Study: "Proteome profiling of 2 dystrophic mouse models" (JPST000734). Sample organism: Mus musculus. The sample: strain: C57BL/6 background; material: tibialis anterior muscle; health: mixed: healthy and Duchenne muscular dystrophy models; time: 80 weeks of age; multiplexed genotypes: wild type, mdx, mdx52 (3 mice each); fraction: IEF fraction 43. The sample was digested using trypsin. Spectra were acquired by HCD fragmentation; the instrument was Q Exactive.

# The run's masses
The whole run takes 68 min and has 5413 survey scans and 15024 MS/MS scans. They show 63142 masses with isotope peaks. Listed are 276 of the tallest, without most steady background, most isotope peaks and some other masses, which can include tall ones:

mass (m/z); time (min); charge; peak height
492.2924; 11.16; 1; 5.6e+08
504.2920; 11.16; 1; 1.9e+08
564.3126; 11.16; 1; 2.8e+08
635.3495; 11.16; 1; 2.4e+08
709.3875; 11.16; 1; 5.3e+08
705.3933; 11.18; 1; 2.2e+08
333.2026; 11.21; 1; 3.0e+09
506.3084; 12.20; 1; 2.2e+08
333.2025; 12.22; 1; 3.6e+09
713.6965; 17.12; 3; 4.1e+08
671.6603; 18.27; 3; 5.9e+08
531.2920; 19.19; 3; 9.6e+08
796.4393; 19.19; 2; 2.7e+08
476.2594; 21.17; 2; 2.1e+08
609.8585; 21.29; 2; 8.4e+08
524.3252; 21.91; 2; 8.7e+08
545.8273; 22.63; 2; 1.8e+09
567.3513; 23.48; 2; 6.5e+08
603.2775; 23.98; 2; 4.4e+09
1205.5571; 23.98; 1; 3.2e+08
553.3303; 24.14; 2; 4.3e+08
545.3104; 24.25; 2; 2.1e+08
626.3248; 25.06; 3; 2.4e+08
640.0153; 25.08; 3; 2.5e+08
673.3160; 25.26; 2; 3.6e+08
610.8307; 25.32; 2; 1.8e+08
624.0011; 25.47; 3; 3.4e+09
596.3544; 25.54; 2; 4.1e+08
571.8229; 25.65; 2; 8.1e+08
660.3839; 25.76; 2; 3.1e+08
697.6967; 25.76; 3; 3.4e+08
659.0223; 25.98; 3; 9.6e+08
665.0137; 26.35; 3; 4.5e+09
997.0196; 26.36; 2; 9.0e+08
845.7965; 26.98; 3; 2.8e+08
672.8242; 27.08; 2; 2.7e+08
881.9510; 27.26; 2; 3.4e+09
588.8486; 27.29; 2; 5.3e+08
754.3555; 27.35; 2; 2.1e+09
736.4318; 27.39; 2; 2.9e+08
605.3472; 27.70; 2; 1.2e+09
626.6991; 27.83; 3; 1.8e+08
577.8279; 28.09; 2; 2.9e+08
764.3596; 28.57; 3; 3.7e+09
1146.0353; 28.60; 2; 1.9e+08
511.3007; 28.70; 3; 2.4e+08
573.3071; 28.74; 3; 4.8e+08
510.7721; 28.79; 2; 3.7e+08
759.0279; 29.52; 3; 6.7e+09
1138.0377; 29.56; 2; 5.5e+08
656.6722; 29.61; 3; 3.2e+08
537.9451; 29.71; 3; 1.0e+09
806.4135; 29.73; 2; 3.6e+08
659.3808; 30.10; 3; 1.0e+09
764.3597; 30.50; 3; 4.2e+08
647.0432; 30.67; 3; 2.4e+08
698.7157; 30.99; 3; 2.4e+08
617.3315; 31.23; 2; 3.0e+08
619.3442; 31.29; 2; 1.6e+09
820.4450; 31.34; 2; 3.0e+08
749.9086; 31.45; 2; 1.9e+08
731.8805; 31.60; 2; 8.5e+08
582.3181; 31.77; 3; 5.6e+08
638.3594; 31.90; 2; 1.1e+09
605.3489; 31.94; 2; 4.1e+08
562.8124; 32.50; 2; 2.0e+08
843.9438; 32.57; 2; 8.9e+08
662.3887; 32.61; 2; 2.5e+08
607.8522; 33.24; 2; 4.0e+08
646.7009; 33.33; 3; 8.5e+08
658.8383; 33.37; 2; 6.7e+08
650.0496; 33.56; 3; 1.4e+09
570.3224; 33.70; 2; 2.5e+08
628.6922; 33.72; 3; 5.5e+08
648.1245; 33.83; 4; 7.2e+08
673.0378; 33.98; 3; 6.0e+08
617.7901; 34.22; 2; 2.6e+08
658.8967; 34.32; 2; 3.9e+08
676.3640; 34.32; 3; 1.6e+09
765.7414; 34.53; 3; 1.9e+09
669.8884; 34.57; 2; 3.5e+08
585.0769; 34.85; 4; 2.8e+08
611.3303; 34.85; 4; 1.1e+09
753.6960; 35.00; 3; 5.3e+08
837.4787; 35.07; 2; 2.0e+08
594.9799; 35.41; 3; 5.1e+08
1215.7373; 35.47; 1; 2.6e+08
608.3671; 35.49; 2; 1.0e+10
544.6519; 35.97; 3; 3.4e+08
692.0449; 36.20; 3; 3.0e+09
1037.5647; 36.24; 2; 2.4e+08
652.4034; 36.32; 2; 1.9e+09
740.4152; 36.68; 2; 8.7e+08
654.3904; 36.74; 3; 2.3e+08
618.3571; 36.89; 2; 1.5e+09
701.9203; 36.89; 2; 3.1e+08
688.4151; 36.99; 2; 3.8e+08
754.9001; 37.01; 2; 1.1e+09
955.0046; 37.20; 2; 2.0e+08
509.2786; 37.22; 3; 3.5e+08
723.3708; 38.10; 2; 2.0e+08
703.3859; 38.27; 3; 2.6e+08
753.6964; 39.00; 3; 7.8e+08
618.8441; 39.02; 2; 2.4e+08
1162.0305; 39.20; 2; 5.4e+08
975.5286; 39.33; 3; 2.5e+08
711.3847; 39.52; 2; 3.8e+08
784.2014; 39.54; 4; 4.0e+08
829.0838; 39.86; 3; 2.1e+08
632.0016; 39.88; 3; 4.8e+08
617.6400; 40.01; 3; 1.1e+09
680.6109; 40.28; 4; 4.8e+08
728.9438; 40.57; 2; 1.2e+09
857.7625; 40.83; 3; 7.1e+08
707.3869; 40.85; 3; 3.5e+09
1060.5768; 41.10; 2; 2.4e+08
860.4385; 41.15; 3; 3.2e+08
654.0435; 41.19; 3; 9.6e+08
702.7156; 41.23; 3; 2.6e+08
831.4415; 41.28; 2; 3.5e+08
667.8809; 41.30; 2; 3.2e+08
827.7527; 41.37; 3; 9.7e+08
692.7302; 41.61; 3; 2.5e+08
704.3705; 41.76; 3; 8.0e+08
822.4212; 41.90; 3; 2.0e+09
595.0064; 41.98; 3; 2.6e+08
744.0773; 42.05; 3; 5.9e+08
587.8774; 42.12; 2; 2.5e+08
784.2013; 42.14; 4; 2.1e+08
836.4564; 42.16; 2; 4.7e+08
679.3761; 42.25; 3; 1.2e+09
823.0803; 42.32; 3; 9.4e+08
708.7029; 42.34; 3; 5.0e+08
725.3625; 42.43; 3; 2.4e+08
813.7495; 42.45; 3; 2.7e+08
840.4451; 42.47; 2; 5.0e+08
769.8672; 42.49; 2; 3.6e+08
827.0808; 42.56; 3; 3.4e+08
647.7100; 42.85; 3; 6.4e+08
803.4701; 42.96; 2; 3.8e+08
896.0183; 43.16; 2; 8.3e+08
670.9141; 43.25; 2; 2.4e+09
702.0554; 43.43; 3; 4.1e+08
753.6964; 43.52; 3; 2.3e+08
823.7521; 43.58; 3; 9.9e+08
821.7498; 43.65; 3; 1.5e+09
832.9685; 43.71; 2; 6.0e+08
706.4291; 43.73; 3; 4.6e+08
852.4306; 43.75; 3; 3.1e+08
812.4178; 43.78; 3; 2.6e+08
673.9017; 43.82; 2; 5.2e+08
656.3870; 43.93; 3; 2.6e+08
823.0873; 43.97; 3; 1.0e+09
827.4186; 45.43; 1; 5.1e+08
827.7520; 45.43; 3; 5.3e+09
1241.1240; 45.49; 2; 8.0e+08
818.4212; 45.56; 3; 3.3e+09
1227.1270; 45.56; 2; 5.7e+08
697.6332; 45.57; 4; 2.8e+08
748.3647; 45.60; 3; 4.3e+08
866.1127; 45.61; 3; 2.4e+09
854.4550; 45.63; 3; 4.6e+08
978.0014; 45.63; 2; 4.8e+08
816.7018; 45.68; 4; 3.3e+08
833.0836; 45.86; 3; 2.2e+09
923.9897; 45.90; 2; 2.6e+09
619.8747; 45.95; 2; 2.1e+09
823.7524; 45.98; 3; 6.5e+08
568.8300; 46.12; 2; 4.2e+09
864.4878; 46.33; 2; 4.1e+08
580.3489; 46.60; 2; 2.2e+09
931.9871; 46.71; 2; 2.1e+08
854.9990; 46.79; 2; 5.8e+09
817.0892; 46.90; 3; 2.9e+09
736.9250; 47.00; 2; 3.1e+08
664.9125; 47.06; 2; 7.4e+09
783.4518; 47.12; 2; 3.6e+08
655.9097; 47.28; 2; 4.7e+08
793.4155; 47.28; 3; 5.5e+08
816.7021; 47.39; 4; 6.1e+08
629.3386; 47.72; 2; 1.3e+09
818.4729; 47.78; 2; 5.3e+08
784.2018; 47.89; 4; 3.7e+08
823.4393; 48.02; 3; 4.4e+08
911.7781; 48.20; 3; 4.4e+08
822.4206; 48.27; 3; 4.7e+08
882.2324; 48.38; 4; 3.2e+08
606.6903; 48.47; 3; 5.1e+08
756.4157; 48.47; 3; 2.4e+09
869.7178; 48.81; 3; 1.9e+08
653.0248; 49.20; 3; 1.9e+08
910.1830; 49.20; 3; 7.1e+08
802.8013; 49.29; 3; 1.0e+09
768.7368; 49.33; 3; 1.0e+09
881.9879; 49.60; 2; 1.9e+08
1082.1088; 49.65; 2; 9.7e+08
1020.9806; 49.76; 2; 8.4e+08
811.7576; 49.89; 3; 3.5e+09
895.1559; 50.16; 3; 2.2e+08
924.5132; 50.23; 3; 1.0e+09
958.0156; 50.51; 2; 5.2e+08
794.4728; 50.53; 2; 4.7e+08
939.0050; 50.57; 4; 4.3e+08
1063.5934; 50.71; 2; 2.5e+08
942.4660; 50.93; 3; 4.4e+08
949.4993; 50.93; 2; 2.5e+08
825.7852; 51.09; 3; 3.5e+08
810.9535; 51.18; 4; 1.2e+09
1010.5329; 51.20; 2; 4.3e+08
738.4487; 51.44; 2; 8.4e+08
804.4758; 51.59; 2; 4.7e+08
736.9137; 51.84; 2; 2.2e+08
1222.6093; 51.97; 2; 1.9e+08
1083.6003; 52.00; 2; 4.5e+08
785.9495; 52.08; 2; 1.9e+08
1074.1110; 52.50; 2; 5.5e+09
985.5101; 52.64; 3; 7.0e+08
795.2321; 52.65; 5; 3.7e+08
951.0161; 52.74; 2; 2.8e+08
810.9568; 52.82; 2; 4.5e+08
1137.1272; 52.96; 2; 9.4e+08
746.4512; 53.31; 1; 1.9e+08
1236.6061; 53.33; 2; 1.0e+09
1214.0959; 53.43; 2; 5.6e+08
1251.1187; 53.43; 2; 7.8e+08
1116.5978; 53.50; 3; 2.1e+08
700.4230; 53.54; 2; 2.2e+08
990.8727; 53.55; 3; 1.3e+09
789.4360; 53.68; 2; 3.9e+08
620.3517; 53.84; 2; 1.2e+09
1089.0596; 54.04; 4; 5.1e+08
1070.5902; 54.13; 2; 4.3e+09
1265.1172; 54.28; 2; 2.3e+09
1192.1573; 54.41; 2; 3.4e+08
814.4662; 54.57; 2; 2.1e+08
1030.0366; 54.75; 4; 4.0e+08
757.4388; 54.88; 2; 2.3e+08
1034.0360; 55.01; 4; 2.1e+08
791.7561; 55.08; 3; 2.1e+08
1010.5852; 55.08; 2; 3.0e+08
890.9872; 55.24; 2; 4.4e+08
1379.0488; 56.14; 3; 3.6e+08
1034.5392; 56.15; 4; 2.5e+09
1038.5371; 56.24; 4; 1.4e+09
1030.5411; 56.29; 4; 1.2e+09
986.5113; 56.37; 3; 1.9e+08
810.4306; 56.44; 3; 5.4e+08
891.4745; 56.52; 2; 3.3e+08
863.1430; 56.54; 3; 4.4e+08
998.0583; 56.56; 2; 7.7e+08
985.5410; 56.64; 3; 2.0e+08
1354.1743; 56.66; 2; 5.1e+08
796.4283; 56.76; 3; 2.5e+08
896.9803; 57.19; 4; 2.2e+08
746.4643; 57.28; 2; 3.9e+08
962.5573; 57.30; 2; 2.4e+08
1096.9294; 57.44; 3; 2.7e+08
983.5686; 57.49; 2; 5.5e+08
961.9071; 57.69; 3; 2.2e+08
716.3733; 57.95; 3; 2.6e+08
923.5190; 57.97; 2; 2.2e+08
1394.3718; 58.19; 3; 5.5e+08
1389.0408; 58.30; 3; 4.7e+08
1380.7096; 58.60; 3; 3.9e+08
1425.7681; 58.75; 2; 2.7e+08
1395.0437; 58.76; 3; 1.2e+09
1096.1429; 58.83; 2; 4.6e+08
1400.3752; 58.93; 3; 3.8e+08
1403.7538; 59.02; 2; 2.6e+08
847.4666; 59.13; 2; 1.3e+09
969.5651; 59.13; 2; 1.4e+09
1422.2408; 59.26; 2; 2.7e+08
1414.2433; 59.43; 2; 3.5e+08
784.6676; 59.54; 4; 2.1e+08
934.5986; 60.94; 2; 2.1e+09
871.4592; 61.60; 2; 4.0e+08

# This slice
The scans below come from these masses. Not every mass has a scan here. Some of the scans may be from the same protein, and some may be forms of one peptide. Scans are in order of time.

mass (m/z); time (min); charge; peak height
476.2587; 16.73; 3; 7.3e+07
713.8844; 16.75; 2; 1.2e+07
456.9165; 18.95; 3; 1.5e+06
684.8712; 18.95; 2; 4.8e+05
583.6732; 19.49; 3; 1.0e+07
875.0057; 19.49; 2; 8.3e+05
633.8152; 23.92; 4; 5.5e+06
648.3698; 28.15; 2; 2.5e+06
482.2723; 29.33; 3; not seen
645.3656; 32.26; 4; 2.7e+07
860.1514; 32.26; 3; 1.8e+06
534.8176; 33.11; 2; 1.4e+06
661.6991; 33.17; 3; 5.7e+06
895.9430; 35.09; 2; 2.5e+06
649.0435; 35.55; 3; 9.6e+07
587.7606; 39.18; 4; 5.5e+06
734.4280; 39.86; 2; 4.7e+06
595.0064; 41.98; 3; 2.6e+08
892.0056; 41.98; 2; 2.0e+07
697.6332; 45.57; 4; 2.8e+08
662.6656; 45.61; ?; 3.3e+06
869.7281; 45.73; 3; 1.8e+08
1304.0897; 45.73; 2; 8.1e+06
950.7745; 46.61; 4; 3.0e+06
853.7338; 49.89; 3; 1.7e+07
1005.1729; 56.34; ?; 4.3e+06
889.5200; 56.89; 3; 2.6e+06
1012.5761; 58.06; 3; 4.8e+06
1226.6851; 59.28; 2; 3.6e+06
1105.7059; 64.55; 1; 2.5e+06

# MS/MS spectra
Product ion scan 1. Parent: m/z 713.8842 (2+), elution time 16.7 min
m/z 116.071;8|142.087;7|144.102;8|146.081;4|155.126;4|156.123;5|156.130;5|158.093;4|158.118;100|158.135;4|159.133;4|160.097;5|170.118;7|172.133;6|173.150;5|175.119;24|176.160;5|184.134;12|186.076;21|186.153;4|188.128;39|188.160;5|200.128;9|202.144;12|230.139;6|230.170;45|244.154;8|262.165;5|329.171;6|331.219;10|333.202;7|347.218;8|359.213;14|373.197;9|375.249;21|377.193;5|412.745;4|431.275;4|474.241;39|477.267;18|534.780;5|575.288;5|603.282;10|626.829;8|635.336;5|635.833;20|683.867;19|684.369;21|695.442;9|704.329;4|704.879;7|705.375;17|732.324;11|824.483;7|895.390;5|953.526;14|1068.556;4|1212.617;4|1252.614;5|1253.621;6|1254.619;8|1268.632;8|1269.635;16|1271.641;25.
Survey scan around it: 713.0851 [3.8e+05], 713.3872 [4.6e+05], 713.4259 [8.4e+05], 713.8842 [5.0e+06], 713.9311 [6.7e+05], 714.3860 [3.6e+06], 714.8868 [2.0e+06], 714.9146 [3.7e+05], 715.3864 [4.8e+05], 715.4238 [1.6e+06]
Peak labels:
y(1)+	175.119
y(3)+	695.442
y(4)+	824.483
y(4)++	412.745
y(5)+	953.526
y(5)++	477.267
y(6)+	1068.556
y(6)++	534.780
b(1)+	359.213
b(2)+	474.241
b(3)+	603.282
b(4)+	732.324
b(5)+	895.390
b(6)++	626.829
y(1)-NH3+	158.093
a(1)+	331.219
a(3)+	575.288
a(4)+	704.329
precursor-H2O++	704.879
precursor-NH3++	705.375
tag ion	230.170
Proposed sequence: [+229.1629]-EDEEYK[+229.1629]R
Probability correct: 98%
Source protein: Acetyl-CoA acetyltransferase, mitochondrial (Acat1, Q8QZT1)

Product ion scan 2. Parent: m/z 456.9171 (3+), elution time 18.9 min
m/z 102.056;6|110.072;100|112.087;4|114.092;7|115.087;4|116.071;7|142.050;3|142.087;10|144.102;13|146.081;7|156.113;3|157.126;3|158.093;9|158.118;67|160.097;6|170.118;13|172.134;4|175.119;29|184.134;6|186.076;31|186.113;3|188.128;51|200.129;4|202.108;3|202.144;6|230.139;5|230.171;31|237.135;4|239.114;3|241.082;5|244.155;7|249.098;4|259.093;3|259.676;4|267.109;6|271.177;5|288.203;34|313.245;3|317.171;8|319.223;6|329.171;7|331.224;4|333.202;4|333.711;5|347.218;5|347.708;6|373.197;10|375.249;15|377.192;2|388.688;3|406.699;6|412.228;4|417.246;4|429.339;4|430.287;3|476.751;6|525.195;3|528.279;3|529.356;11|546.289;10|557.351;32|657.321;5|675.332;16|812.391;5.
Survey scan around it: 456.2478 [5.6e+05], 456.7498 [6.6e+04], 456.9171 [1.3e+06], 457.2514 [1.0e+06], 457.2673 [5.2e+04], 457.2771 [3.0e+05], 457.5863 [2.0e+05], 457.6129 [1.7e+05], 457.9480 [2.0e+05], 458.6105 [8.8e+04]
Peak labels:
y(1)+	175.119
y(2)+	288.203
y(3)+	417.246
y(4)+	546.289
y(5)+	675.332
y(6)+	812.391
y(6)++	406.699
b(2)+	557.351
b(3)++	347.708
b(4)++	412.228
b(5)++	476.751
y(1)-NH3+	158.093
y(2)-NH3+	271.177
y(4)-H2O+	528.279
y(5)-H2O+	657.321
a(1)+	430.287
a(2)+	529.356
internal VH	237.135
internal HE-CO	239.114
internal EE-H2O	241.082
internal HE-H2O	249.098
internal EE	259.093
internal HE	267.109
internal HEEE	525.195
immonium E	102.056
immonium H	110.072
immonium R-NH3	112.087
tag ion	230.171
Proposed sequence: [+229.1629]-K[+100.0160]VHEEEIR
Probability correct: 90%
Source protein: Desmin (Des, P31001)

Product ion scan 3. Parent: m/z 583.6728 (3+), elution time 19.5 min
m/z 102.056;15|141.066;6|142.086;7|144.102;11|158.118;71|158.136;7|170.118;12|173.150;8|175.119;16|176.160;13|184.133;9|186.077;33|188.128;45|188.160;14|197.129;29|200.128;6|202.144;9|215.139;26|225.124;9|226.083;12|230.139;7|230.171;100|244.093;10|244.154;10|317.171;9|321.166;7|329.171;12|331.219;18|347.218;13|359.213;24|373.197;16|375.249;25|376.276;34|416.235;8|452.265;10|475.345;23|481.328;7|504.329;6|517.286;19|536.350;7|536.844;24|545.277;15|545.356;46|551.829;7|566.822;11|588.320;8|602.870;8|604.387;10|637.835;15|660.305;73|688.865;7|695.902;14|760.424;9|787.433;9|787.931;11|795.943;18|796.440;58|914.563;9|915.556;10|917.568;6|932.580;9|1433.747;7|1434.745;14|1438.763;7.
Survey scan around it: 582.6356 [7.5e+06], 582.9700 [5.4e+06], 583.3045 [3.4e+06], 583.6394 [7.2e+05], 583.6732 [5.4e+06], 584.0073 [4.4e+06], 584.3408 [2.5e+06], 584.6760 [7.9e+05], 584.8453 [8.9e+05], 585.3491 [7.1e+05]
Peak labels:
y(1)+	376.276
y(2)+	475.345
y(3)+	604.387
y(4)++	481.328
y(5)++	545.356
y(6)++	602.870
y(8)++	695.902
b(1)+	359.213
b(2)+	416.235
b(3)+	545.277
b(4)+	660.305
b(7)++	637.835
y(5)-H2O++	536.350
y(5)-NH3++	536.844
a(1)+	331.219
a(3)+	517.286
immonium E	102.056
tag ion	230.171
Proposed sequence: [+229.1629]-EGEDQK[+229.1629]EVK[+229.1629]
Probability correct: 99%
Source protein: Dynactin subunit 4 (Dctn4, Q8CBY8)

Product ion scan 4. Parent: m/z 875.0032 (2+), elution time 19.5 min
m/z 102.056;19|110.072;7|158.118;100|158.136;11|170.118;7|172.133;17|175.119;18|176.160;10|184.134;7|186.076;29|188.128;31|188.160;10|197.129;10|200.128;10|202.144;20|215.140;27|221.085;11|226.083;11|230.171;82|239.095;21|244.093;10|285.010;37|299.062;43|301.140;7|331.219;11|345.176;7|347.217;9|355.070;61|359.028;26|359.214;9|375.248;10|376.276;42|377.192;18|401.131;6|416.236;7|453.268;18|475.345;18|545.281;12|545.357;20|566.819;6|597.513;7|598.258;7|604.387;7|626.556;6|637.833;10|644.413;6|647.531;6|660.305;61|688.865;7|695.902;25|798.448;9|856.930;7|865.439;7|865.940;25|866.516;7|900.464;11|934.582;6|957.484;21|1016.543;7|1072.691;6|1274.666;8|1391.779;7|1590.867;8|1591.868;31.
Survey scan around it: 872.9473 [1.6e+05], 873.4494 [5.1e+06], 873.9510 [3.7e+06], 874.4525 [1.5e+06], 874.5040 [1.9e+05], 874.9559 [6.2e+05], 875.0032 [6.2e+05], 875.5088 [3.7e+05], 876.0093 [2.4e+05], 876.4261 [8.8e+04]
Same neutral mass as scan 3, at another charge and at about the same time. Shared peaks include that scan's b(3)+, b(4)+, b(7)++, y(1)+, y(2)+, y(3)+, y(5)++ and y(8)++.
Peak labels:
y(1)+	376.276
y(2)+	475.345
y(3)+	604.387
y(5)++	545.357
y(8)++	695.902
b(1)+	359.214
b(2)+	416.236
b(3)+	545.281
b(4)+	660.305
b(7)+	1274.666
b(7)++	637.833
a(1)+	331.219
immonium E	102.056
tag ion	230.171
Proposed sequence: [+229.1629]-EGEDQK[+229.1629]EVK[+229.1629]
Probability correct: 99%
Source protein: Dynactin subunit 4 (Dctn4, Q8CBY8)

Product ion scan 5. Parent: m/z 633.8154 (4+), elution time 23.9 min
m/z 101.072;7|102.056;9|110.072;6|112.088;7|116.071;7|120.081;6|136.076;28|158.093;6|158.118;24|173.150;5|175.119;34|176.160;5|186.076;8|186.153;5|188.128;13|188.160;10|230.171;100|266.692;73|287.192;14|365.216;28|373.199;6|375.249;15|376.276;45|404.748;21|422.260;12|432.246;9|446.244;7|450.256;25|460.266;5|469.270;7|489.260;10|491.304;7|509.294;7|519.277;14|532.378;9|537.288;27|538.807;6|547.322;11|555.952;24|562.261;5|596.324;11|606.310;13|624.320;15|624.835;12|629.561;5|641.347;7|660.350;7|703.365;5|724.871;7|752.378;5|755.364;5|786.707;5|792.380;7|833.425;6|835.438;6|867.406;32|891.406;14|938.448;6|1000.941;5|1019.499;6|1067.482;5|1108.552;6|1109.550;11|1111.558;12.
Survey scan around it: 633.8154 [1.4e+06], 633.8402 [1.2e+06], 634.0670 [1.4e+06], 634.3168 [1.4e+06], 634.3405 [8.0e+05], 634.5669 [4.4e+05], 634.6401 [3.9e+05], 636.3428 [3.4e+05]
Peak labels:
y(1)+	175.119
y(2)+	532.378
y(2)++	266.692
y(4)++	404.748
y(5)++	469.270
y(6)++	547.322
y(6)+++	365.216
y(8)+++	446.244
y(9)+++	489.260
y(11)++	833.425
y(11)+++	555.952
b(1)+	287.192
b(2)+	450.256
b(3)+	537.288
b(4)+	624.320
b(5)+	752.378
b(6)+	867.406
b(7)+	938.448
b(8)+	1067.482
b(15)++	1000.941
b(16)+++	786.707
y(1)-NH3+	158.093
y(5)-H2O++	460.266
y(6)-NH3++	538.807
y(7)-NH3++	596.324
y(8)-NH3++	660.350
y(9)-NH3++	724.871
b(2)-H2O+	432.246
b(3)-H2O+	519.277
b(4)-H2O+	606.310
a(2)+	422.260
a(3)+	509.294
precursor-NH3++++	629.561
internal REFE	562.261
immonium Q	101.072
immonium E	102.056
immonium R-NH3	112.088
immonium F	120.081
immonium Y	136.076
tag ion	230.171
Proposed sequence: [+229.1629]-GYSSQDAEEQDREFEK[+229.1629]R
Probability correct: 99%
Source protein: 182 kDa tankyrase-1-binding protein (Tnks1bp1, P58871)

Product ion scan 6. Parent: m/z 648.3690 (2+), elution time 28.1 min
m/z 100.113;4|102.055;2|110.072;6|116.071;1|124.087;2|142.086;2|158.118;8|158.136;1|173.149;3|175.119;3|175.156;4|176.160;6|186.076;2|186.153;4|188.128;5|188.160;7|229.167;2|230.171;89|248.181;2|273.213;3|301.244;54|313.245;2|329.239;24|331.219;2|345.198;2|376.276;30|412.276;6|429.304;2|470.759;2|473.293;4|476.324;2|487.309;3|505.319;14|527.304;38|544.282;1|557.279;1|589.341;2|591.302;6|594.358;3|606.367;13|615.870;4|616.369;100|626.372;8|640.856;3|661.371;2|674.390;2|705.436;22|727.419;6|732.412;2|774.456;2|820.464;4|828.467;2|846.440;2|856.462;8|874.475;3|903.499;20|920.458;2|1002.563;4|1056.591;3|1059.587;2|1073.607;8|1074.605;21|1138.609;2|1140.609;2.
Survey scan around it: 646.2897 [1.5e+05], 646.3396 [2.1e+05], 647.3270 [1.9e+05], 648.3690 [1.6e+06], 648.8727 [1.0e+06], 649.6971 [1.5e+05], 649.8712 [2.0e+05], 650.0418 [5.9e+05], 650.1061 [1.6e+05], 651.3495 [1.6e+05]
Peak labels:
y(1)+	376.276
y(2)+	505.319
y(3)+	606.367
y(4)+	705.436
y(5)+	820.464
b(1)+	329.239
b(3)+	591.302
b(6)+	920.458
y(2)-H2O+	487.309
y(3)-NH3+	589.341
y(6)-CH4SO+	903.499
b(2)-CH4SO+	412.276
b(3)-CH4SO+	527.304
b(4)-CH4SO+	626.372
b(5)-CH4SO+	727.419
b(6)-CH4SO+	856.462
a(1)+	301.244
precursor-CH4SO++	616.369
immonium E	102.055
tag ion	230.171
Proposed sequence: [+229.1629]-VM[+15.9949]DVTEK[+229.1629]
Probability correct: 99%
Source protein: Filamin-A-interacting protein 1 (Filip1, Q9CS72)

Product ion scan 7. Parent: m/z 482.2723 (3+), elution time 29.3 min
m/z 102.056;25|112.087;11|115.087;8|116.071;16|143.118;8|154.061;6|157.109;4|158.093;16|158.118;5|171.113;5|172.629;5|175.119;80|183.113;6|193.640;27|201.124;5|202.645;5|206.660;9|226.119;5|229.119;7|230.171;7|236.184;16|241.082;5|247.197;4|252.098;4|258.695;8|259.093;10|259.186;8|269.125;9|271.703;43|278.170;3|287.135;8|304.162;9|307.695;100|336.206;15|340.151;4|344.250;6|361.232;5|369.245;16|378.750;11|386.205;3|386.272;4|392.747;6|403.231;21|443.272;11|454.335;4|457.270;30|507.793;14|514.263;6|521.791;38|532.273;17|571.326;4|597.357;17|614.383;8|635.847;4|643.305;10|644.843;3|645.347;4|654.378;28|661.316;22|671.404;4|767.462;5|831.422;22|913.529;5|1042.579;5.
Peak labels:
y(1)+	175.119
y(2)+	304.162
y(3)+	403.231
y(4)+	532.273
y(5)+	661.316
y(7)+	831.422
b(1)+	386.272
b(1)++	193.640
b(3)+	614.383
b(3)++	307.695
b(4)+	671.404
b(4)++	336.206
b(5)++	392.747
b(6)+	913.529
b(6)++	457.270
b(7)+	1042.579
b(7)++	521.791
b(8)++	571.326
b(9)++	635.847
y(1)-H2O+	157.109
y(1)-NH3+	158.093
y(2)-NH3+	287.135
y(3)-NH3+	386.205
y(4)-H2O+	514.263
y(5)-H2O+	643.305
b(3)-NH3+	597.357
b(4)-NH3+	654.378
b(5)-NH3+	767.462
internal GI-CO	143.118
internal GI	171.113
internal LD-CO	201.124
internal LD	229.119
internal EE-H2O	241.082
internal EE	259.093
immonium E	102.056
immonium R-NH3	112.087
tag ion	230.171
Proposed sequence: [+229.1629]-RLDGIEEVER
Probability correct: 99%
Source protein: Filamin-A-interacting protein 1 (Filip1, Q9CS72)

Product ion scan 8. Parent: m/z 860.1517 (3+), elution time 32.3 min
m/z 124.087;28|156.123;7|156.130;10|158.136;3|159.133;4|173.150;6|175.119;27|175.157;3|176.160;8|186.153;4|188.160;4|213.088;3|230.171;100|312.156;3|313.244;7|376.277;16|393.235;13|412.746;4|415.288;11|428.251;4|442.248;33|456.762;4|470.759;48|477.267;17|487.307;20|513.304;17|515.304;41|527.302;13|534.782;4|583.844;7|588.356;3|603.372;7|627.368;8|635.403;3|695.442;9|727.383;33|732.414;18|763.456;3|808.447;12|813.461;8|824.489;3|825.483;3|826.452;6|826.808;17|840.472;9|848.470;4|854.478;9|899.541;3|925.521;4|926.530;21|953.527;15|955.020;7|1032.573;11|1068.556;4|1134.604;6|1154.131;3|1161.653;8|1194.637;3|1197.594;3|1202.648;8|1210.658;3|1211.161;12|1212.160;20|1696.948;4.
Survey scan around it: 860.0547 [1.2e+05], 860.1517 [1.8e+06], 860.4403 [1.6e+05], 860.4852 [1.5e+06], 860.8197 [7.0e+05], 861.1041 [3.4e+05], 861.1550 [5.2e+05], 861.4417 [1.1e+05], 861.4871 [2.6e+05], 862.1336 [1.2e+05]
Relative to scan 1, the neutral mass is about 1151.68 Da heavier. Recurring here: scan 1's y(1)+, y(3)+, y(4)+, y(4)++, y(5)+, y(5)++, y(6)+ and y(6)++.
Peak labels:
y(1)+	175.119
y(3)+	695.442
y(4)+	824.489
y(4)++	412.746
y(5)+	953.527
y(5)++	477.267
y(6)+	1068.556
y(6)++	534.782
y(7)+	1197.594
y(11)++	926.530
y(13)++	1032.573
b(2)+	515.304
b(4)+	727.383
b(5)+	826.452
b(6)+	925.521
b(10)++	813.461
b(5)-H2O+	808.447
a(2)+	487.307
precursor-NH3+++	854.478
internal PDV	312.156
tag ion	230.171
Proposed sequence: [+229.1629]-GK[+100.0160]PDVVVK[+229.1629]EDEEYK[+229.1629]R
Probability correct: 90%
Source protein: Acetyl-CoA acetyltransferase, mitochondrial (Acat1, Q8QZT1)

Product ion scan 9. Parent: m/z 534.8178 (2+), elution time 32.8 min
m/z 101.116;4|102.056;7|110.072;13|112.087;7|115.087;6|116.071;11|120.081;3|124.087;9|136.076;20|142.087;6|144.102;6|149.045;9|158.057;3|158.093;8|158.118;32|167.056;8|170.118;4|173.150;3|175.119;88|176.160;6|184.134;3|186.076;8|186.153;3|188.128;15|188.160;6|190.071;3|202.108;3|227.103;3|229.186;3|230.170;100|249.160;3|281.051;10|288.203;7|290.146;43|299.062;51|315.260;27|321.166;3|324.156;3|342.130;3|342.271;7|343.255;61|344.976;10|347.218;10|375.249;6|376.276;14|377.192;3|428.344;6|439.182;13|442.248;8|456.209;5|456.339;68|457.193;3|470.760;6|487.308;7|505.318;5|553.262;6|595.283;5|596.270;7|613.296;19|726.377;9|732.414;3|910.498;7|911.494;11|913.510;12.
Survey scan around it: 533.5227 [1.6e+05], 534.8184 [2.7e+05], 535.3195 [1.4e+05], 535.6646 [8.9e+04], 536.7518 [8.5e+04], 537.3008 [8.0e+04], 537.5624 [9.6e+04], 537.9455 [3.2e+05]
Peak labels:
y(1)+	175.119
y(2)+	290.146
y(5)+	613.296
y(6)+	726.377
b(1)+	343.255
b(2)+	456.339
y(1)-NH3+	158.093
y(5)-H2O+	595.283
y(5)-NH3+	596.270
a(1)+	315.260
a(2)+	428.344
internal PPE	324.156
internal PED	342.130
internal PPED	439.182
immonium E	102.056
immonium R-NH3	112.087
tag ion	230.170
Proposed sequence: [+229.1629]-ILPPEDR
Probability correct: 80%
Source protein: NADH dehydrogenase [ubiquinone] 1 alpha subcomplex assembly factor 4 (Ndufaf4, Q9D1H6), if the peptide is right

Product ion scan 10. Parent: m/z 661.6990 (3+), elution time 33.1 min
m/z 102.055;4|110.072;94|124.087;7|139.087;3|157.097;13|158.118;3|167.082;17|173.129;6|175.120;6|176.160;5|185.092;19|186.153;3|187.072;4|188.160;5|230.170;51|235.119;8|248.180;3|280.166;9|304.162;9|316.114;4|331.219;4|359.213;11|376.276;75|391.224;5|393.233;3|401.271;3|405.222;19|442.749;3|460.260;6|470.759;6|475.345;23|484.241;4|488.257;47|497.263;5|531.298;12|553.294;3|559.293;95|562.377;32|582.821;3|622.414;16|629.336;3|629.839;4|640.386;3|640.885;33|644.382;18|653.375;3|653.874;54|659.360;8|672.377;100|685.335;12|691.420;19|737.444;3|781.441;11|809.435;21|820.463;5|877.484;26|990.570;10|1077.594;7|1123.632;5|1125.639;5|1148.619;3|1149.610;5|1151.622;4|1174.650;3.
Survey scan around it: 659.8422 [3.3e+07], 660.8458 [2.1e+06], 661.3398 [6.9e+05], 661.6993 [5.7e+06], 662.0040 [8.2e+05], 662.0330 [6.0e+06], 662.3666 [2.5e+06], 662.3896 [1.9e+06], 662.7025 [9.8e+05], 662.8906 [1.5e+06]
Peak labels:
y(1)+	376.276
y(2)+	475.345
y(3)+	562.377
y(4)+	691.420
y(5)+	820.463
y(6)+	877.484
y(7)+	990.570
y(8)+	1077.594
y(9)+	1174.650
b(1)+	359.213
b(2)+	488.257
b(3)+	559.293
b(4)+	672.377
b(5)+	809.435
b(5)++	405.222
b(7)++	497.263
a(1)+	331.219
a(2)+	460.260
a(3)+	531.298
a(4)+	644.382
a(5)+	781.441
internal PS-CO	157.097
internal PS-H2O	167.082
internal PS	185.092
internal GE	187.072
internal HP	235.119
internal GEE	316.114
internal PSLGE	484.241
immonium E	102.055
immonium H	110.072
tag ion	230.170
Proposed sequence: [+229.1629]-EEAIHPSLGEESVK[+229.1629]
Probability correct: 99%
Source protein: Nestin (Nes, Q6P5H2)

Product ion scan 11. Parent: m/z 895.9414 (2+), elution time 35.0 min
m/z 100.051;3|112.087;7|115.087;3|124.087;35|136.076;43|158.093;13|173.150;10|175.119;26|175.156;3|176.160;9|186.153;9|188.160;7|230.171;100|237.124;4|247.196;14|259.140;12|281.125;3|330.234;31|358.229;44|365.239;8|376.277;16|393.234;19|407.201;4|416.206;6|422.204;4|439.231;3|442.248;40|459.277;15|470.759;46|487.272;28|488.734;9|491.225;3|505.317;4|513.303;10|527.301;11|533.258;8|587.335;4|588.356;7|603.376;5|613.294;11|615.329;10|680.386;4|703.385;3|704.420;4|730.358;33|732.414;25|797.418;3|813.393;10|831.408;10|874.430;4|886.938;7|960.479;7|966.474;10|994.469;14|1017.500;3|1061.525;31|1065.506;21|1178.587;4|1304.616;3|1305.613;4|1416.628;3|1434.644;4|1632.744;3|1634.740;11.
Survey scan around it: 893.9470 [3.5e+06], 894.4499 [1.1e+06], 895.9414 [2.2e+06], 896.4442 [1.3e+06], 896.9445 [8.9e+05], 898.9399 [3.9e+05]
Peak labels:
y(1)+	175.119
y(3)+	439.231
y(5)+	613.294
y(7)+	797.418
y(8)+	960.479
y(9)+	1061.525
y(11)+	1304.616
b(1)+	358.229
b(2)+	487.272
b(3)+	615.329
b(4)+	730.358
b(5)+	831.408
b(6)+	994.469
b(7)+	1065.506
b(8)+	1178.587
y(1)-NH3+	158.093
y(2)-NH3+	259.140
y(3)-NH3+	422.204
y(12)-NH3+	1416.628
b(5)-H2O+	813.393
a(1)+	330.234
a(2)+	459.277
a(3)+	587.335
a(6)+	966.474
precursor-H2O++	886.938
immonium R-NH3	112.087
immonium Y	136.076
tag ion	230.171
y(11)+ 13C	1305.613
Proposed sequence: [+229.1629]-QEQDTYALSSYTR
Probability correct: 99%
Source protein: Acetyl-CoA acetyltransferase, mitochondrial (Acat1, Q8QZT1)

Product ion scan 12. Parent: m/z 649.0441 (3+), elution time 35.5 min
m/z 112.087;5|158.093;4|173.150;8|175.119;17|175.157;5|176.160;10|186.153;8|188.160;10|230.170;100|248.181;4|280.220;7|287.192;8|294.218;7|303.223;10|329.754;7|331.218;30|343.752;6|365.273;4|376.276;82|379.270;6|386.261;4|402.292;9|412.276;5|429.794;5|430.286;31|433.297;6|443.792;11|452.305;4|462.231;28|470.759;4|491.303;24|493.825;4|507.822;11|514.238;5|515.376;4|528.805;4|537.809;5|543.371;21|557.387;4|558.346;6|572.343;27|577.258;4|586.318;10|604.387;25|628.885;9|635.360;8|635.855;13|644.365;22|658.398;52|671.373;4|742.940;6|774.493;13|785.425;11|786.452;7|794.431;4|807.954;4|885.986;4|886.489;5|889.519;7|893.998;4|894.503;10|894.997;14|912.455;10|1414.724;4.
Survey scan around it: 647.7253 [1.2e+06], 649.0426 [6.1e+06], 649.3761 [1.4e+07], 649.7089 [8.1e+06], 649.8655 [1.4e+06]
Peak labels:
y(1)+	376.276
y(2)+	491.303
y(3)+	604.387
y(5)+	774.493
y(6)+	889.519
y(9)++	644.365
y(12)++	807.954
b(1)+	331.218
b(2)+	430.286
b(3)+	543.371
b(4)+	658.398
b(5)+	786.452
b(7)++	528.805
b(8)++	586.318
b(10)++	671.373
b(12)++	785.425
y(9)-H2O++	635.360
y(9)-NH3++	635.855
b(2)-H2O+	412.276
a(1)+	303.223
a(2)+	402.292
a(3)+	515.376
internal DQNR	514.238
immonium R-NH3	112.087
tag ion	230.170
Proposed sequence: [+229.1629]-TVIDQNRDGIIDK[+229.1629]
Probability correct: 99%
Source protein: Myosin regulatory light chain 11 (Myl11, P97457)

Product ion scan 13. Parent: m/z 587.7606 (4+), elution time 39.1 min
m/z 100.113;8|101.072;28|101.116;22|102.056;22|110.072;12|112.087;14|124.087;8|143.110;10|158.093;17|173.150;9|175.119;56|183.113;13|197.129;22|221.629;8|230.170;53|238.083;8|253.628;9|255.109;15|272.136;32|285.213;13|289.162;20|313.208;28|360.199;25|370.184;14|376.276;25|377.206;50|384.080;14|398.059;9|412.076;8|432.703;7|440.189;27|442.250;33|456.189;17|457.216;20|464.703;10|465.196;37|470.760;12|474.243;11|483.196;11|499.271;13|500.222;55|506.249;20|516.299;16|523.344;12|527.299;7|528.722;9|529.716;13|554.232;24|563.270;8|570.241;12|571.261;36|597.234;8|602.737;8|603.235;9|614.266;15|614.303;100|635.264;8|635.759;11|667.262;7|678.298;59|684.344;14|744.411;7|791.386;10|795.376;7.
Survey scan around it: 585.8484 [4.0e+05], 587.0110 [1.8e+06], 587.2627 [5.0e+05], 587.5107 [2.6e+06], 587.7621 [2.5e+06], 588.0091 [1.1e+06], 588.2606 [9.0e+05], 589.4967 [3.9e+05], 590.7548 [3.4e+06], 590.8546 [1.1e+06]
Peak labels: nothing assigned
Proposed sequence: no reliable match

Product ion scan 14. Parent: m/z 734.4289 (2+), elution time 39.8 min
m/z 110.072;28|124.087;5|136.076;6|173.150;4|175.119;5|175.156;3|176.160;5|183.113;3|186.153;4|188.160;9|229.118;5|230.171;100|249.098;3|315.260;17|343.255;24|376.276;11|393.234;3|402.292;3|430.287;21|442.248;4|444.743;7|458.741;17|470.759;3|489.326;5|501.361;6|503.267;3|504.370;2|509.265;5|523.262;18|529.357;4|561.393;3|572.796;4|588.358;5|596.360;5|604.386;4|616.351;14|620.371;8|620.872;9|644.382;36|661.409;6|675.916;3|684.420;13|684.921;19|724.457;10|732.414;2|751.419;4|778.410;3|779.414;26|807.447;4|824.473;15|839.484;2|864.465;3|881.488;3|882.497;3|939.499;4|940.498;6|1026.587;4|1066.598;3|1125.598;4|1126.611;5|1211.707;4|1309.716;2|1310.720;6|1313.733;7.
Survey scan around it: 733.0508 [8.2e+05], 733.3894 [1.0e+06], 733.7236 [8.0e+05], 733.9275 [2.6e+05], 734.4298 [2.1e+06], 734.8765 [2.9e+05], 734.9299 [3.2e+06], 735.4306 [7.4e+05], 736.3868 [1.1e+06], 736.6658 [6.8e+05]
Peak labels:
y(1)+	376.276
y(2)+	604.386
y(3)+	661.409
y(4)+	824.473
y(5)+	939.499
y(7)+	1125.598
b(1)+	343.255
b(2)+	430.287
b(3)+	529.357
b(4)+	644.382
b(5)+	807.447
b(6)+	864.465
a(1)+	315.260
a(2)+	402.292
a(3)+	501.361
immonium Y	136.076
tag ion	230.171
y(7)+ 13C	1126.611
Proposed sequence: [+229.1629]-LSVDYGK[+100.0160]K[+229.1629]
Probability correct: 90%
Source protein: Tubulin alpha-4A chain (Tuba4a, P68368) (or a close relative)

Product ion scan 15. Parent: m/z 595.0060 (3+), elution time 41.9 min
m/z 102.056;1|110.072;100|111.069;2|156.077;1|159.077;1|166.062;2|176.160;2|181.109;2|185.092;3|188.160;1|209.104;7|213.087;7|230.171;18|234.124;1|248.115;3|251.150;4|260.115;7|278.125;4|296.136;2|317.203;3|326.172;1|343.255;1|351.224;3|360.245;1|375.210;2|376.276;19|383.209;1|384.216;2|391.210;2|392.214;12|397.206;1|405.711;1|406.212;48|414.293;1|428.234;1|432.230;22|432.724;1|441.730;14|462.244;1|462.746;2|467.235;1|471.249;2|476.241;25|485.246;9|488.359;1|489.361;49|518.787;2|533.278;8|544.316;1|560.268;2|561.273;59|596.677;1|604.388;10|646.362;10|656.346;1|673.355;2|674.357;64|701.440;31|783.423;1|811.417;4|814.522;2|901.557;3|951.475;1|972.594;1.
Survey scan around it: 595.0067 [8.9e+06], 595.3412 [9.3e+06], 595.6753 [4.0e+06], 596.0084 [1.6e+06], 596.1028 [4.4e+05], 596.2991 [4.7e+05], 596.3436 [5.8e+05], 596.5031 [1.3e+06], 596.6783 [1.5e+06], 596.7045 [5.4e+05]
Peak labels:
y(1)+	376.276
y(2)+	489.361
y(3)+	604.388
y(4)+	701.440
y(4)++	351.224
y(5)+	814.522
y(6)+	901.557
y(7)+	972.594
b(1)+	317.203
b(2)+	432.230
b(3)+	561.273
b(4)+	674.357
b(5)+	811.417
b(5)++	406.212
b(6)++	441.730
b(7)++	485.246
b(4)-H2O+	656.346
b(5)-H2O++	397.206
b(6)-H2O++	432.724
b(7)-H2O+	951.475
b(7)-H2O++	476.241
a(3)+	533.278
a(4)+	646.362
a(5)+	783.423
internal AS	159.077
internal HA-CO	181.109
internal PD-CO	185.092
internal HA	209.104
internal PD	213.087
internal IH	251.150
internal HAS-H2O	278.125
internal HAS	296.136
internal LPD	326.172
immonium E	102.056
immonium H	110.072
tag ion	230.171
Proposed sequence: [+229.1629]-SDEIHASLPDLK[+229.1629]
Probability correct: 99%
Source protein: MICOS complex subunit Mic27 (Apool, Q78IK4)

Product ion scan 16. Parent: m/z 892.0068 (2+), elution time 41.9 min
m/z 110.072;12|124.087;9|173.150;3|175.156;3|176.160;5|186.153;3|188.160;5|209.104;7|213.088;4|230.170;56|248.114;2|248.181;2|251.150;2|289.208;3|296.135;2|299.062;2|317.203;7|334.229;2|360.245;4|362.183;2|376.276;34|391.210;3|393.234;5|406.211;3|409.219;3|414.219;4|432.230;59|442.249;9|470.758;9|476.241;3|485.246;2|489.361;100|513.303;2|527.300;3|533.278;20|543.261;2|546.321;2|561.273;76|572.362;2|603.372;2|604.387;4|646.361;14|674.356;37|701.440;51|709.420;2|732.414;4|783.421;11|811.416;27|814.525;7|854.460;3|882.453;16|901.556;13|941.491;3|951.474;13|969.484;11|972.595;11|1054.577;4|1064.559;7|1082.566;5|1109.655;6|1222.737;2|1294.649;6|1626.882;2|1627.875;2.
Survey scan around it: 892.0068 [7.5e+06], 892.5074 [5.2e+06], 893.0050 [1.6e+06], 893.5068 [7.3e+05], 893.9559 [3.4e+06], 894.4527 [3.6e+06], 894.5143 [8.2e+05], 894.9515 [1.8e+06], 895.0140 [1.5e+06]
The same neutral mass as scan 15, at another charge and at about the same time. Recurring here: that scan's b(7)++, y(1)+, y(2)+, y(3)+, y(4)+, y(5)+, y(6)+ and y(7)+.
Peak labels:
y(1)+	376.276
y(2)+	489.361
y(3)+	604.387
y(4)+	701.440
y(5)+	814.525
y(6)+	901.556
y(7)+	972.595
y(8)+	1109.655
y(9)+	1222.737
b(1)+	317.203
b(2)+	432.230
b(3)+	561.273
b(4)+	674.356
b(5)+	811.416
b(6)+	882.453
b(7)+	969.484
b(7)++	485.246
b(8)+	1082.566
b(10)+	1294.649
y(8)-H2O++	546.321
b(2)-H2O+	414.219
b(3)-H2O+	543.261
b(7)-H2O+	951.474
b(7)-H2O++	476.241
b(8)-H2O+	1064.559
a(1)+	289.208
a(3)+	533.278
a(4)+	646.361
a(5)+	783.421
a(6)+	854.460
a(7)+	941.491
a(8)+	1054.577
internal HA	209.104
internal PD	213.088
internal IH	251.150
internal HAS	296.135
internal IHAS	409.219
immonium H	110.072
tag ion	230.170
Proposed sequence: [+229.1629]-SDEIHASLPDLK[+229.1629]
Probability correct: 99%
Source protein: MICOS complex subunit Mic27 (Apool, Q78IK4)

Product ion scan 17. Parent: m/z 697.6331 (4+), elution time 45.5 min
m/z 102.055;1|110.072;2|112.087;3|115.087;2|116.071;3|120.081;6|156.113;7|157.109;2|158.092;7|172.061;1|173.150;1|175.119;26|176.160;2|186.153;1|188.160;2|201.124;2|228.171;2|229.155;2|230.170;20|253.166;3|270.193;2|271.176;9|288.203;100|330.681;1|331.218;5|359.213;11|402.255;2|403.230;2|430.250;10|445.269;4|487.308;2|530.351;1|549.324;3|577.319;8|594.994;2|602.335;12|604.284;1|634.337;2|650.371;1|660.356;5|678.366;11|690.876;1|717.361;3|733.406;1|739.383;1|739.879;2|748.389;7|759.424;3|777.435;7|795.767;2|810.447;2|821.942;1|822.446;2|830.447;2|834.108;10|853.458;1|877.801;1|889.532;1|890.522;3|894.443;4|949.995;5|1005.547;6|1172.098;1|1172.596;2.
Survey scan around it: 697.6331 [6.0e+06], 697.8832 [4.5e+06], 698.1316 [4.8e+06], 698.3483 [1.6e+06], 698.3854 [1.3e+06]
Peak labels: nothing assigned
Proposed sequence: unidentified

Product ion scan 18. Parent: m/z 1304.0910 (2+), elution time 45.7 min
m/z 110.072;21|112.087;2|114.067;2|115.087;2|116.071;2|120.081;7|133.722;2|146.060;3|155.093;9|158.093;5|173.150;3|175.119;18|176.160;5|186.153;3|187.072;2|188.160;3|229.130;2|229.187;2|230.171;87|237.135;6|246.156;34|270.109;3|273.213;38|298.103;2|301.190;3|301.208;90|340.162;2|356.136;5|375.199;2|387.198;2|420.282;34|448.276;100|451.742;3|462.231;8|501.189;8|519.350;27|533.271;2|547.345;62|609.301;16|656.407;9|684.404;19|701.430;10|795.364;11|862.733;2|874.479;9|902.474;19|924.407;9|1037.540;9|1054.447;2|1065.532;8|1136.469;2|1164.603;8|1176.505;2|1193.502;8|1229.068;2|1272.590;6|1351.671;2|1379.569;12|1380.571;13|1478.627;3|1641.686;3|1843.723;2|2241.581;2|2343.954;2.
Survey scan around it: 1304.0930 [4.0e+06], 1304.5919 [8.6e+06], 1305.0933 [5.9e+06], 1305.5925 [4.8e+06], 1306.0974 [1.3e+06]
Peak labels:
y(1)+	175.119
y(2)+	246.156
y(3)+	375.199
y(4)+	462.231
y(5)+	609.301
y(7)+	795.364
y(8)+	924.407
b(1)+	301.208
b(2)+	448.276
b(3)+	547.345
b(4)+	684.404
b(5)+	902.474
b(6)+	1065.532
b(7)+	1164.603
y(1)-NH3+	158.093
y(2)-NH3+	229.130
y(11)-CH4SO+	1193.502
y(13)-CH4SO+	1379.569
a(1)+	273.213
a(2)+	420.282
a(3)+	519.350
a(4)+	656.407
a(5)+	874.479
a(6)+	1037.540
internal GE	187.072
internal VH	237.135
internal HW[+31.9898]	356.136
immonium H	110.072
immonium R-NH3	112.087
immonium F	120.081
tag ion	230.171
y(13)-CH4SO+ 13C	1380.571
Proposed sequence: [+229.1629]-AFVHW[+31.9898]YVGEGM[+15.9949]EEGEFSEAR
Probability correct: 90%
Source protein: Tubulin alpha-4A chain (Tuba4a, P68368) (or a close relative)

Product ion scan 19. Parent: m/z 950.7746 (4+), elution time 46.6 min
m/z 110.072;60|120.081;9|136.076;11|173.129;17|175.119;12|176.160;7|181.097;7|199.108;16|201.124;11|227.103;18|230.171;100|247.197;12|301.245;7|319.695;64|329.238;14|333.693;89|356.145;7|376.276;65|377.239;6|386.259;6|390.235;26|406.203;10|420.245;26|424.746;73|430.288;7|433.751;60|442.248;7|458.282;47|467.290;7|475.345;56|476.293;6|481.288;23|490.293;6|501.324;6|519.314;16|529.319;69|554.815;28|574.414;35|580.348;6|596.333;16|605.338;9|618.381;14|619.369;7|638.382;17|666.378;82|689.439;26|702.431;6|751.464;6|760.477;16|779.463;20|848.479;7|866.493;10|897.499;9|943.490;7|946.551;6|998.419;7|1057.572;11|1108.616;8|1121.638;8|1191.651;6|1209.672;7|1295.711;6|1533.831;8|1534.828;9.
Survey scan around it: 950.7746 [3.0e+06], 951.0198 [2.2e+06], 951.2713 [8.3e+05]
Peak labels:
y(1)+	376.276
y(2)+	475.345
y(3)+	574.414
y(4)+	689.439
y(5)+	760.477
y(8)+	1121.638
y(12)+	1533.831
y(20)++	1295.711
b(1)+	329.238
b(2)+	458.282
b(3)+	529.319
b(4)+	666.378
b(4)++	333.693
b(5)+	779.463
b(5)++	390.235
b(6)+	866.493
b(6)++	433.751
b(7)++	490.293
b(8)+	1108.616
b(8)++	554.815
b(9)+	1209.672
b(9)++	605.338
b(6)-H2O+	848.479
b(6)-H2O++	424.746
b(7)-H2O++	481.288
b(9)-H2O+	1191.651
b(9)-H2O++	596.333
a(1)+	301.245
a(2)+	430.288
a(3)+	501.324
a(4)+	638.382
a(5)+	751.464
internal IS-CO	173.129
internal TP-H2O	181.097
internal TP	199.108
internal IS	201.124
internal PE	227.103
internal PEE	356.145
immonium H	110.072
immonium Y	136.076
tag ion	230.171
y(12)+ 13C	1534.828
Proposed sequence: [+229.1629]-VEAHISLETPEEGTSVK[+229.1629]PVESPTYADVVK[+229.1629] selected as M+1
Probability correct: 99%
Source protein: AHNAK nucleoprotein 2 (Ahnak2, A0A7N9VR94)

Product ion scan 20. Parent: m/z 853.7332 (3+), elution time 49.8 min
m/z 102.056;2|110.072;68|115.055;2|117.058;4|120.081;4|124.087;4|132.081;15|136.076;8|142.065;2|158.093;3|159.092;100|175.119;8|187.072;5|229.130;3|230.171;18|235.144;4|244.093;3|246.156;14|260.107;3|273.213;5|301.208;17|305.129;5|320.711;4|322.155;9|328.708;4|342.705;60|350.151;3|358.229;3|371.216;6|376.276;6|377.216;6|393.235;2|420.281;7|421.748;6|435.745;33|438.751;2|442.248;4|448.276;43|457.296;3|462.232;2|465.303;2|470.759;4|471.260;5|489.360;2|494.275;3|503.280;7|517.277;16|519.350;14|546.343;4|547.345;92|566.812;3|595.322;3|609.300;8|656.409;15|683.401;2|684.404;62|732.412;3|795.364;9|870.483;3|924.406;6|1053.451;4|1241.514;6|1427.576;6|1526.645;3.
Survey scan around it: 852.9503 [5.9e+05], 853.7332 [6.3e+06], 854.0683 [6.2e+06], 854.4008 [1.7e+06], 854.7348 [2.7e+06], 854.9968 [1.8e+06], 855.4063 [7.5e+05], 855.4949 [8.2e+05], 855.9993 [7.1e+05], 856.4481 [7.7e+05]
Compared with scan 18, this peptide measures about 47.99 Da lighter. Recurring here: that scan's b(3)+, b(4)+, y(1)+, y(2)+, y(4)+, y(5)+, y(7)+ and y(8)+.
Peak labels:
y(1)+	175.119
y(2)+	246.156
y(4)+	462.232
y(5)+	609.300
y(7)+	795.364
y(8)+	924.406
y(9)+	1053.451
y(11)+	1241.514
y(13)+	1427.576
y(14)+	1526.645
b(1)+	301.208
b(2)+	448.276
b(3)+	547.345
b(4)+	684.404
b(4)++	342.705
b(5)+	870.483
b(5)++	435.745
b(6)++	517.277
b(7)++	566.812
b(8)++	595.322
y(1)-NH3+	158.093
y(2)-NH3+	229.130
a(1)+	273.213
a(2)+	420.281
a(3)+	519.350
a(4)+	656.409
internal GE	187.072
internal GEG	244.093
internal WY-CO	322.155
internal WY	350.151
immonium E	102.056
immonium H	110.072
immonium F	120.081
immonium Y	136.076
immonium W	159.092
tag ion	230.171
Proposed sequence: [+229.1629]-AFVHWYVGEGMEEGEFSEAR
Probability correct: 99%
Source protein: Tubulin alpha-4A chain (Tuba4a, P68368) (or a close relative)

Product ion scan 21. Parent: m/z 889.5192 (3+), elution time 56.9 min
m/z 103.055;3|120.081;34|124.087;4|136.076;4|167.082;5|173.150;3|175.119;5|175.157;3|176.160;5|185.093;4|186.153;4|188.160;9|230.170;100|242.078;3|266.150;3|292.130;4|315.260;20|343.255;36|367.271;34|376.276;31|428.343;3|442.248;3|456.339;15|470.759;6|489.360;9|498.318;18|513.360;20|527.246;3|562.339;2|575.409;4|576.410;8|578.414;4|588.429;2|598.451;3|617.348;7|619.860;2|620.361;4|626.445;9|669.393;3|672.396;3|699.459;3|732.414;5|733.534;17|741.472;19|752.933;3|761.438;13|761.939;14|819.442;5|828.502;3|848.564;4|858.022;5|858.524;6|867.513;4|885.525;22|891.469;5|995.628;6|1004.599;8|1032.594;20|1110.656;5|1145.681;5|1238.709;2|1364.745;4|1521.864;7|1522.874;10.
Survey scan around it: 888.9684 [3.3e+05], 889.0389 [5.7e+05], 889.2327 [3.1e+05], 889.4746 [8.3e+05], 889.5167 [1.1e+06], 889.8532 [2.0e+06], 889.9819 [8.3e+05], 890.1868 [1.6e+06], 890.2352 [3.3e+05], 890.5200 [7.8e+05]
Peak labels:
y(1)+	376.276
y(2)+	733.534
y(2)++	367.271
y(3)+	848.564
y(4)+	995.628
y(4)++	498.318
y(5)+	1110.656
y(6)+	1238.709
y(6)++	619.860
y(7)++	669.393
y(9)+	1521.864
y(9)++	761.438
b(1)+	343.255
b(2)+	456.339
b(3)+	513.360
b(4)+	626.445
b(5)+	741.472
b(6)+	828.502
b(7)+	885.525
b(8)+	1032.594
b(9)+	1145.681
b(7)-H2O+	867.513
a(1)+	315.260
a(2)+	428.343
a(4)+	598.451
a(8)+	1004.599
internal PS-H2O	167.082
internal PS	185.093
internal SGF	292.130
internal PSVQD	527.246
internal FDK[+229.1629]	620.361
immonium F	120.081
tag ion	230.170
y(9)++ 13C	761.939
y(9)+ 13C	1522.874
Proposed sequence: [+229.1629]-IIGLDSGFIPSVQDFDK[+229.1629]K[+229.1629]
Probability correct: 99%
Source protein: Oxysterol-binding protein (Osbpl9, A0A0A6YXH3)

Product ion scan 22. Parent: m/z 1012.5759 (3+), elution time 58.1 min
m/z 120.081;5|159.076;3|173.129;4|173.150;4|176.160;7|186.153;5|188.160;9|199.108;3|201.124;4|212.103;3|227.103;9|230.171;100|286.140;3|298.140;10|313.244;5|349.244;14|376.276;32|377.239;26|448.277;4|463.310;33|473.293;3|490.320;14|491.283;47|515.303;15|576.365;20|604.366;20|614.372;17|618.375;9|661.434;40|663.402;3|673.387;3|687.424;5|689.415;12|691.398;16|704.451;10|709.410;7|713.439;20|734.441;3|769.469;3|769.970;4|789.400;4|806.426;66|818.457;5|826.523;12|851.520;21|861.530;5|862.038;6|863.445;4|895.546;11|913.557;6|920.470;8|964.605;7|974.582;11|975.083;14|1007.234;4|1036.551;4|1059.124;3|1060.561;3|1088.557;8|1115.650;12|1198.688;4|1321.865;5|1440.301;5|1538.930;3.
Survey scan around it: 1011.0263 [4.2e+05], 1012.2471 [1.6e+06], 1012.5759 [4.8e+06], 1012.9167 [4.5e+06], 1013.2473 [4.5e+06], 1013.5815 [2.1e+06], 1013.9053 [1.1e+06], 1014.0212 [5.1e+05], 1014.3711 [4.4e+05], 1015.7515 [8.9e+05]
Peak labels:
y(1)+	376.276
y(2)+	463.310
y(4)+	704.451
y(5)+	851.520
y(6)+	964.605
y(7)+	1321.865
y(7)++	661.434
y(9)++	769.469
y(11)++	861.530
y(13)++	974.582
y(17)++	1115.650
b(1)+	377.239
b(2)+	491.283
b(3)+	604.366
b(4)+	691.398
b(5)+	806.426
b(6)+	863.445
b(7)+	920.470
b(9)+	1088.557
b(16)++	1036.551
y(4)-NH3+	687.424
b(4)-H2O+	673.387
b(5)-NH3+	789.400
a(1)+	349.244
a(4)+	663.402
a(9)+	1060.561
internal IS-CO	173.129
internal PE-CO	199.108
internal IS	201.124
internal GGP	212.103
internal PE	227.103
internal APE	298.140
internal DK[+229.1629]	473.293
immonium F	120.081
tag ion	230.171
y(9)++ 13C	769.970
y(11)++ 13C	862.038
y(13)++ 13C	975.083
Proposed sequence: [+229.1629]-FNISN[+0.9840]GGPAPEAITDK[+229.1629]IFQISK[+229.1629]
Probability correct: 99%
Source protein: Phosphoglucomutase-1 (Pgm1, Q9D0F9)

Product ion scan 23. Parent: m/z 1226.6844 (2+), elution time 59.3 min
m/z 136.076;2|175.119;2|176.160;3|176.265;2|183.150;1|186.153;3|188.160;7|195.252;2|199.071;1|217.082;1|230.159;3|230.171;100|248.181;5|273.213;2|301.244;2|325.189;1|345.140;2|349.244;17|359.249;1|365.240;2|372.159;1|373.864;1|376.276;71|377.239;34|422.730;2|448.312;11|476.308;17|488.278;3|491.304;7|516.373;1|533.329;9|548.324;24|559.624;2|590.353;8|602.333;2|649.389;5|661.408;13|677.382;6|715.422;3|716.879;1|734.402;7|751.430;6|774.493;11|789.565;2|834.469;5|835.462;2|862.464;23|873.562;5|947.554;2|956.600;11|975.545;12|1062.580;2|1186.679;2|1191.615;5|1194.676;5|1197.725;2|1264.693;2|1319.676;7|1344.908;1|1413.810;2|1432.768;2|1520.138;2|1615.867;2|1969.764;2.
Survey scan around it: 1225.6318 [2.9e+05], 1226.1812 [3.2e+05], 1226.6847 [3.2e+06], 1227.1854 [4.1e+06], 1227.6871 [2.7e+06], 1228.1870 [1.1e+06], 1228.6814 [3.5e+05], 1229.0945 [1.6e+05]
Peak labels:
y(1)+	376.276
y(2)+	491.304
y(3)+	548.324
y(4)+	661.408
y(5)+	774.493
y(6)+	873.562
b(1)+	377.239
b(2)+	476.308
b(3)+	533.329
b(4)+	590.353
b(5)+	677.382
b(6)+	734.402
b(7)+	862.464
b(8)+	975.545
b(9)+	1062.580
b(10)+	1191.615
b(11)+	1319.676
b(12)+	1432.768
y(1)-NH3+	359.249
y(7)-CH4SO+	956.600
y(11)-CH4SO+	1413.810
a(1)+	349.244
a(2)+	448.312
a(5)+	649.389
a(7)+	834.469
a(8)+	947.554
precursor-CH4SO++	1194.676
internal SE-H2O	199.071
internal SE	217.082
internal SEQ	345.140
tag ion	230.171
Proposed sequence: [+229.1629]-FVGGSGQISEQIM[+15.9949]VLLGDK[+229.1629]
Probability correct: 99%
Source protein: Amine oxidase [flavin-containing] A (Maoa, Q64133)

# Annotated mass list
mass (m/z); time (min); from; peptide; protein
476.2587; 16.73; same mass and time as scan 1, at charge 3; [+229.1629]-EDEEYK[+229.1629]R; Acat1
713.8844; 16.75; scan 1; [+229.1629]-EDEEYK[+229.1629]R; Acat1
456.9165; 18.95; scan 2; [+229.1629]-K[+100.0160]VHEEEIR; Des
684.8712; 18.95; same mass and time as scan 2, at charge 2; [+229.1629]-K[+100.0160]VHEEEIR; Des
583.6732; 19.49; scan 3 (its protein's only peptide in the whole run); [+229.1629]-EGEDQK[+229.1629]EVK[+229.1629]; Dctn4 (rests on one peptide)
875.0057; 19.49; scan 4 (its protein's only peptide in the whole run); [+229.1629]-EGEDQK[+229.1629]EVK[+229.1629]; Dctn4 (rests on one peptide)
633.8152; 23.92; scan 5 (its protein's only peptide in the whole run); [+229.1629]-GYSSQDAEEQDREFEK[+229.1629]R; Tnks1bp1 (rests on one peptide)
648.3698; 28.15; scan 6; [+229.1629]-VM[+15.9949]DVTEK[+229.1629]; Filip1
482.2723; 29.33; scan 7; [+229.1629]-RLDGIEEVER; Filip1
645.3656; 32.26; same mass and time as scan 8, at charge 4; [+229.1629]-GK[+100.0160]PDVVVK[+229.1629]EDEEYK[+229.1629]R; Acat1
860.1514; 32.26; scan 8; [+229.1629]-GK[+100.0160]PDVVVK[+229.1629]EDEEYK[+229.1629]R; Acat1
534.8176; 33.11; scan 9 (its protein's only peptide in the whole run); [+229.1629]-ILPPEDR (uncertain); Ndufaf4, if the peptide is right (rests on one peptide)
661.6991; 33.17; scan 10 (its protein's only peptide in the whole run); [+229.1629]-EEAIHPSLGEESVK[+229.1629]; Nes (rests on one peptide)
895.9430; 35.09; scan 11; [+229.1629]-QEQDTYALSSYTR; Acat1
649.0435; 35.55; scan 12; [+229.1629]-TVIDQNRDGIIDK[+229.1629]; Myl11
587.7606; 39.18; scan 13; unknown; -
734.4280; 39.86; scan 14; [+229.1629]-LSVDYGK[+100.0160]K[+229.1629]; Tuba4a (or a close relative)
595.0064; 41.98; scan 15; [+229.1629]-SDEIHASLPDLK[+229.1629]; Apool
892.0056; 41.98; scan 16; [+229.1629]-SDEIHASLPDLK[+229.1629]; Apool
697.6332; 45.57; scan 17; unknown; -
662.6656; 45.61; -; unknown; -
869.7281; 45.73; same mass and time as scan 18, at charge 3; [+229.1629]-AFVHW[+31.9898]YVGEGM[+15.9949]EEGEFSEAR; Tuba4a (or a close relative)
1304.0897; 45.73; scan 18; [+229.1629]-AFVHW[+31.9898]YVGEGM[+15.9949]EEGEFSEAR; Tuba4a (or a close relative)
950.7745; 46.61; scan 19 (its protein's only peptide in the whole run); [+229.1629]-VEAHISLETPEEGTSVK[+229.1629]PVESPTYADVVK[+229.1629] selected as M+1; Ahnak2 (rests on one peptide)
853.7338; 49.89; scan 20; [+229.1629]-AFVHWYVGEGMEEGEFSEAR; Tuba4a (or a close relative)
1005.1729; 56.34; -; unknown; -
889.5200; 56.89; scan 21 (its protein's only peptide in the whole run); [+229.1629]-IIGLDSGFIPSVQDFDK[+229.1629]K[+229.1629]; Osbpl9 (rests on one peptide)
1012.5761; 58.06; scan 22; [+229.1629]-FNISN[+0.9840]GGPAPEAITDK[+229.1629]IFQISK[+229.1629]; Pgm1
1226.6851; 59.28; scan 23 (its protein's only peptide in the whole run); [+229.1629]-FVGGSGQISEQIM[+15.9949]VLLGDK[+229.1629]; Maoa (rests on one peptide)
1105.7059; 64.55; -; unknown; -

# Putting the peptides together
- Scans 1, 8 and 11: 3 peptides of Acetyl-CoA acetyltransferase, mitochondrial (Acat1, Q8QZT1). These scans cover residues 206-218 and 241-255 of its 424 residues.
- Scans 6 and 7: 2 peptides of Filamin-A-interacting protein 1 (Filip1, Q9CS72). These scans cover residues 540-546 and 599-608 of its 1214 residues.
- Scans 14, 18 and 20: 2 peptides of Tubulin alpha-4A chain (Tuba4a, P68368). These scans cover residues 157-164 and 403-422 of its 448 residues. Each could also come from a close relative.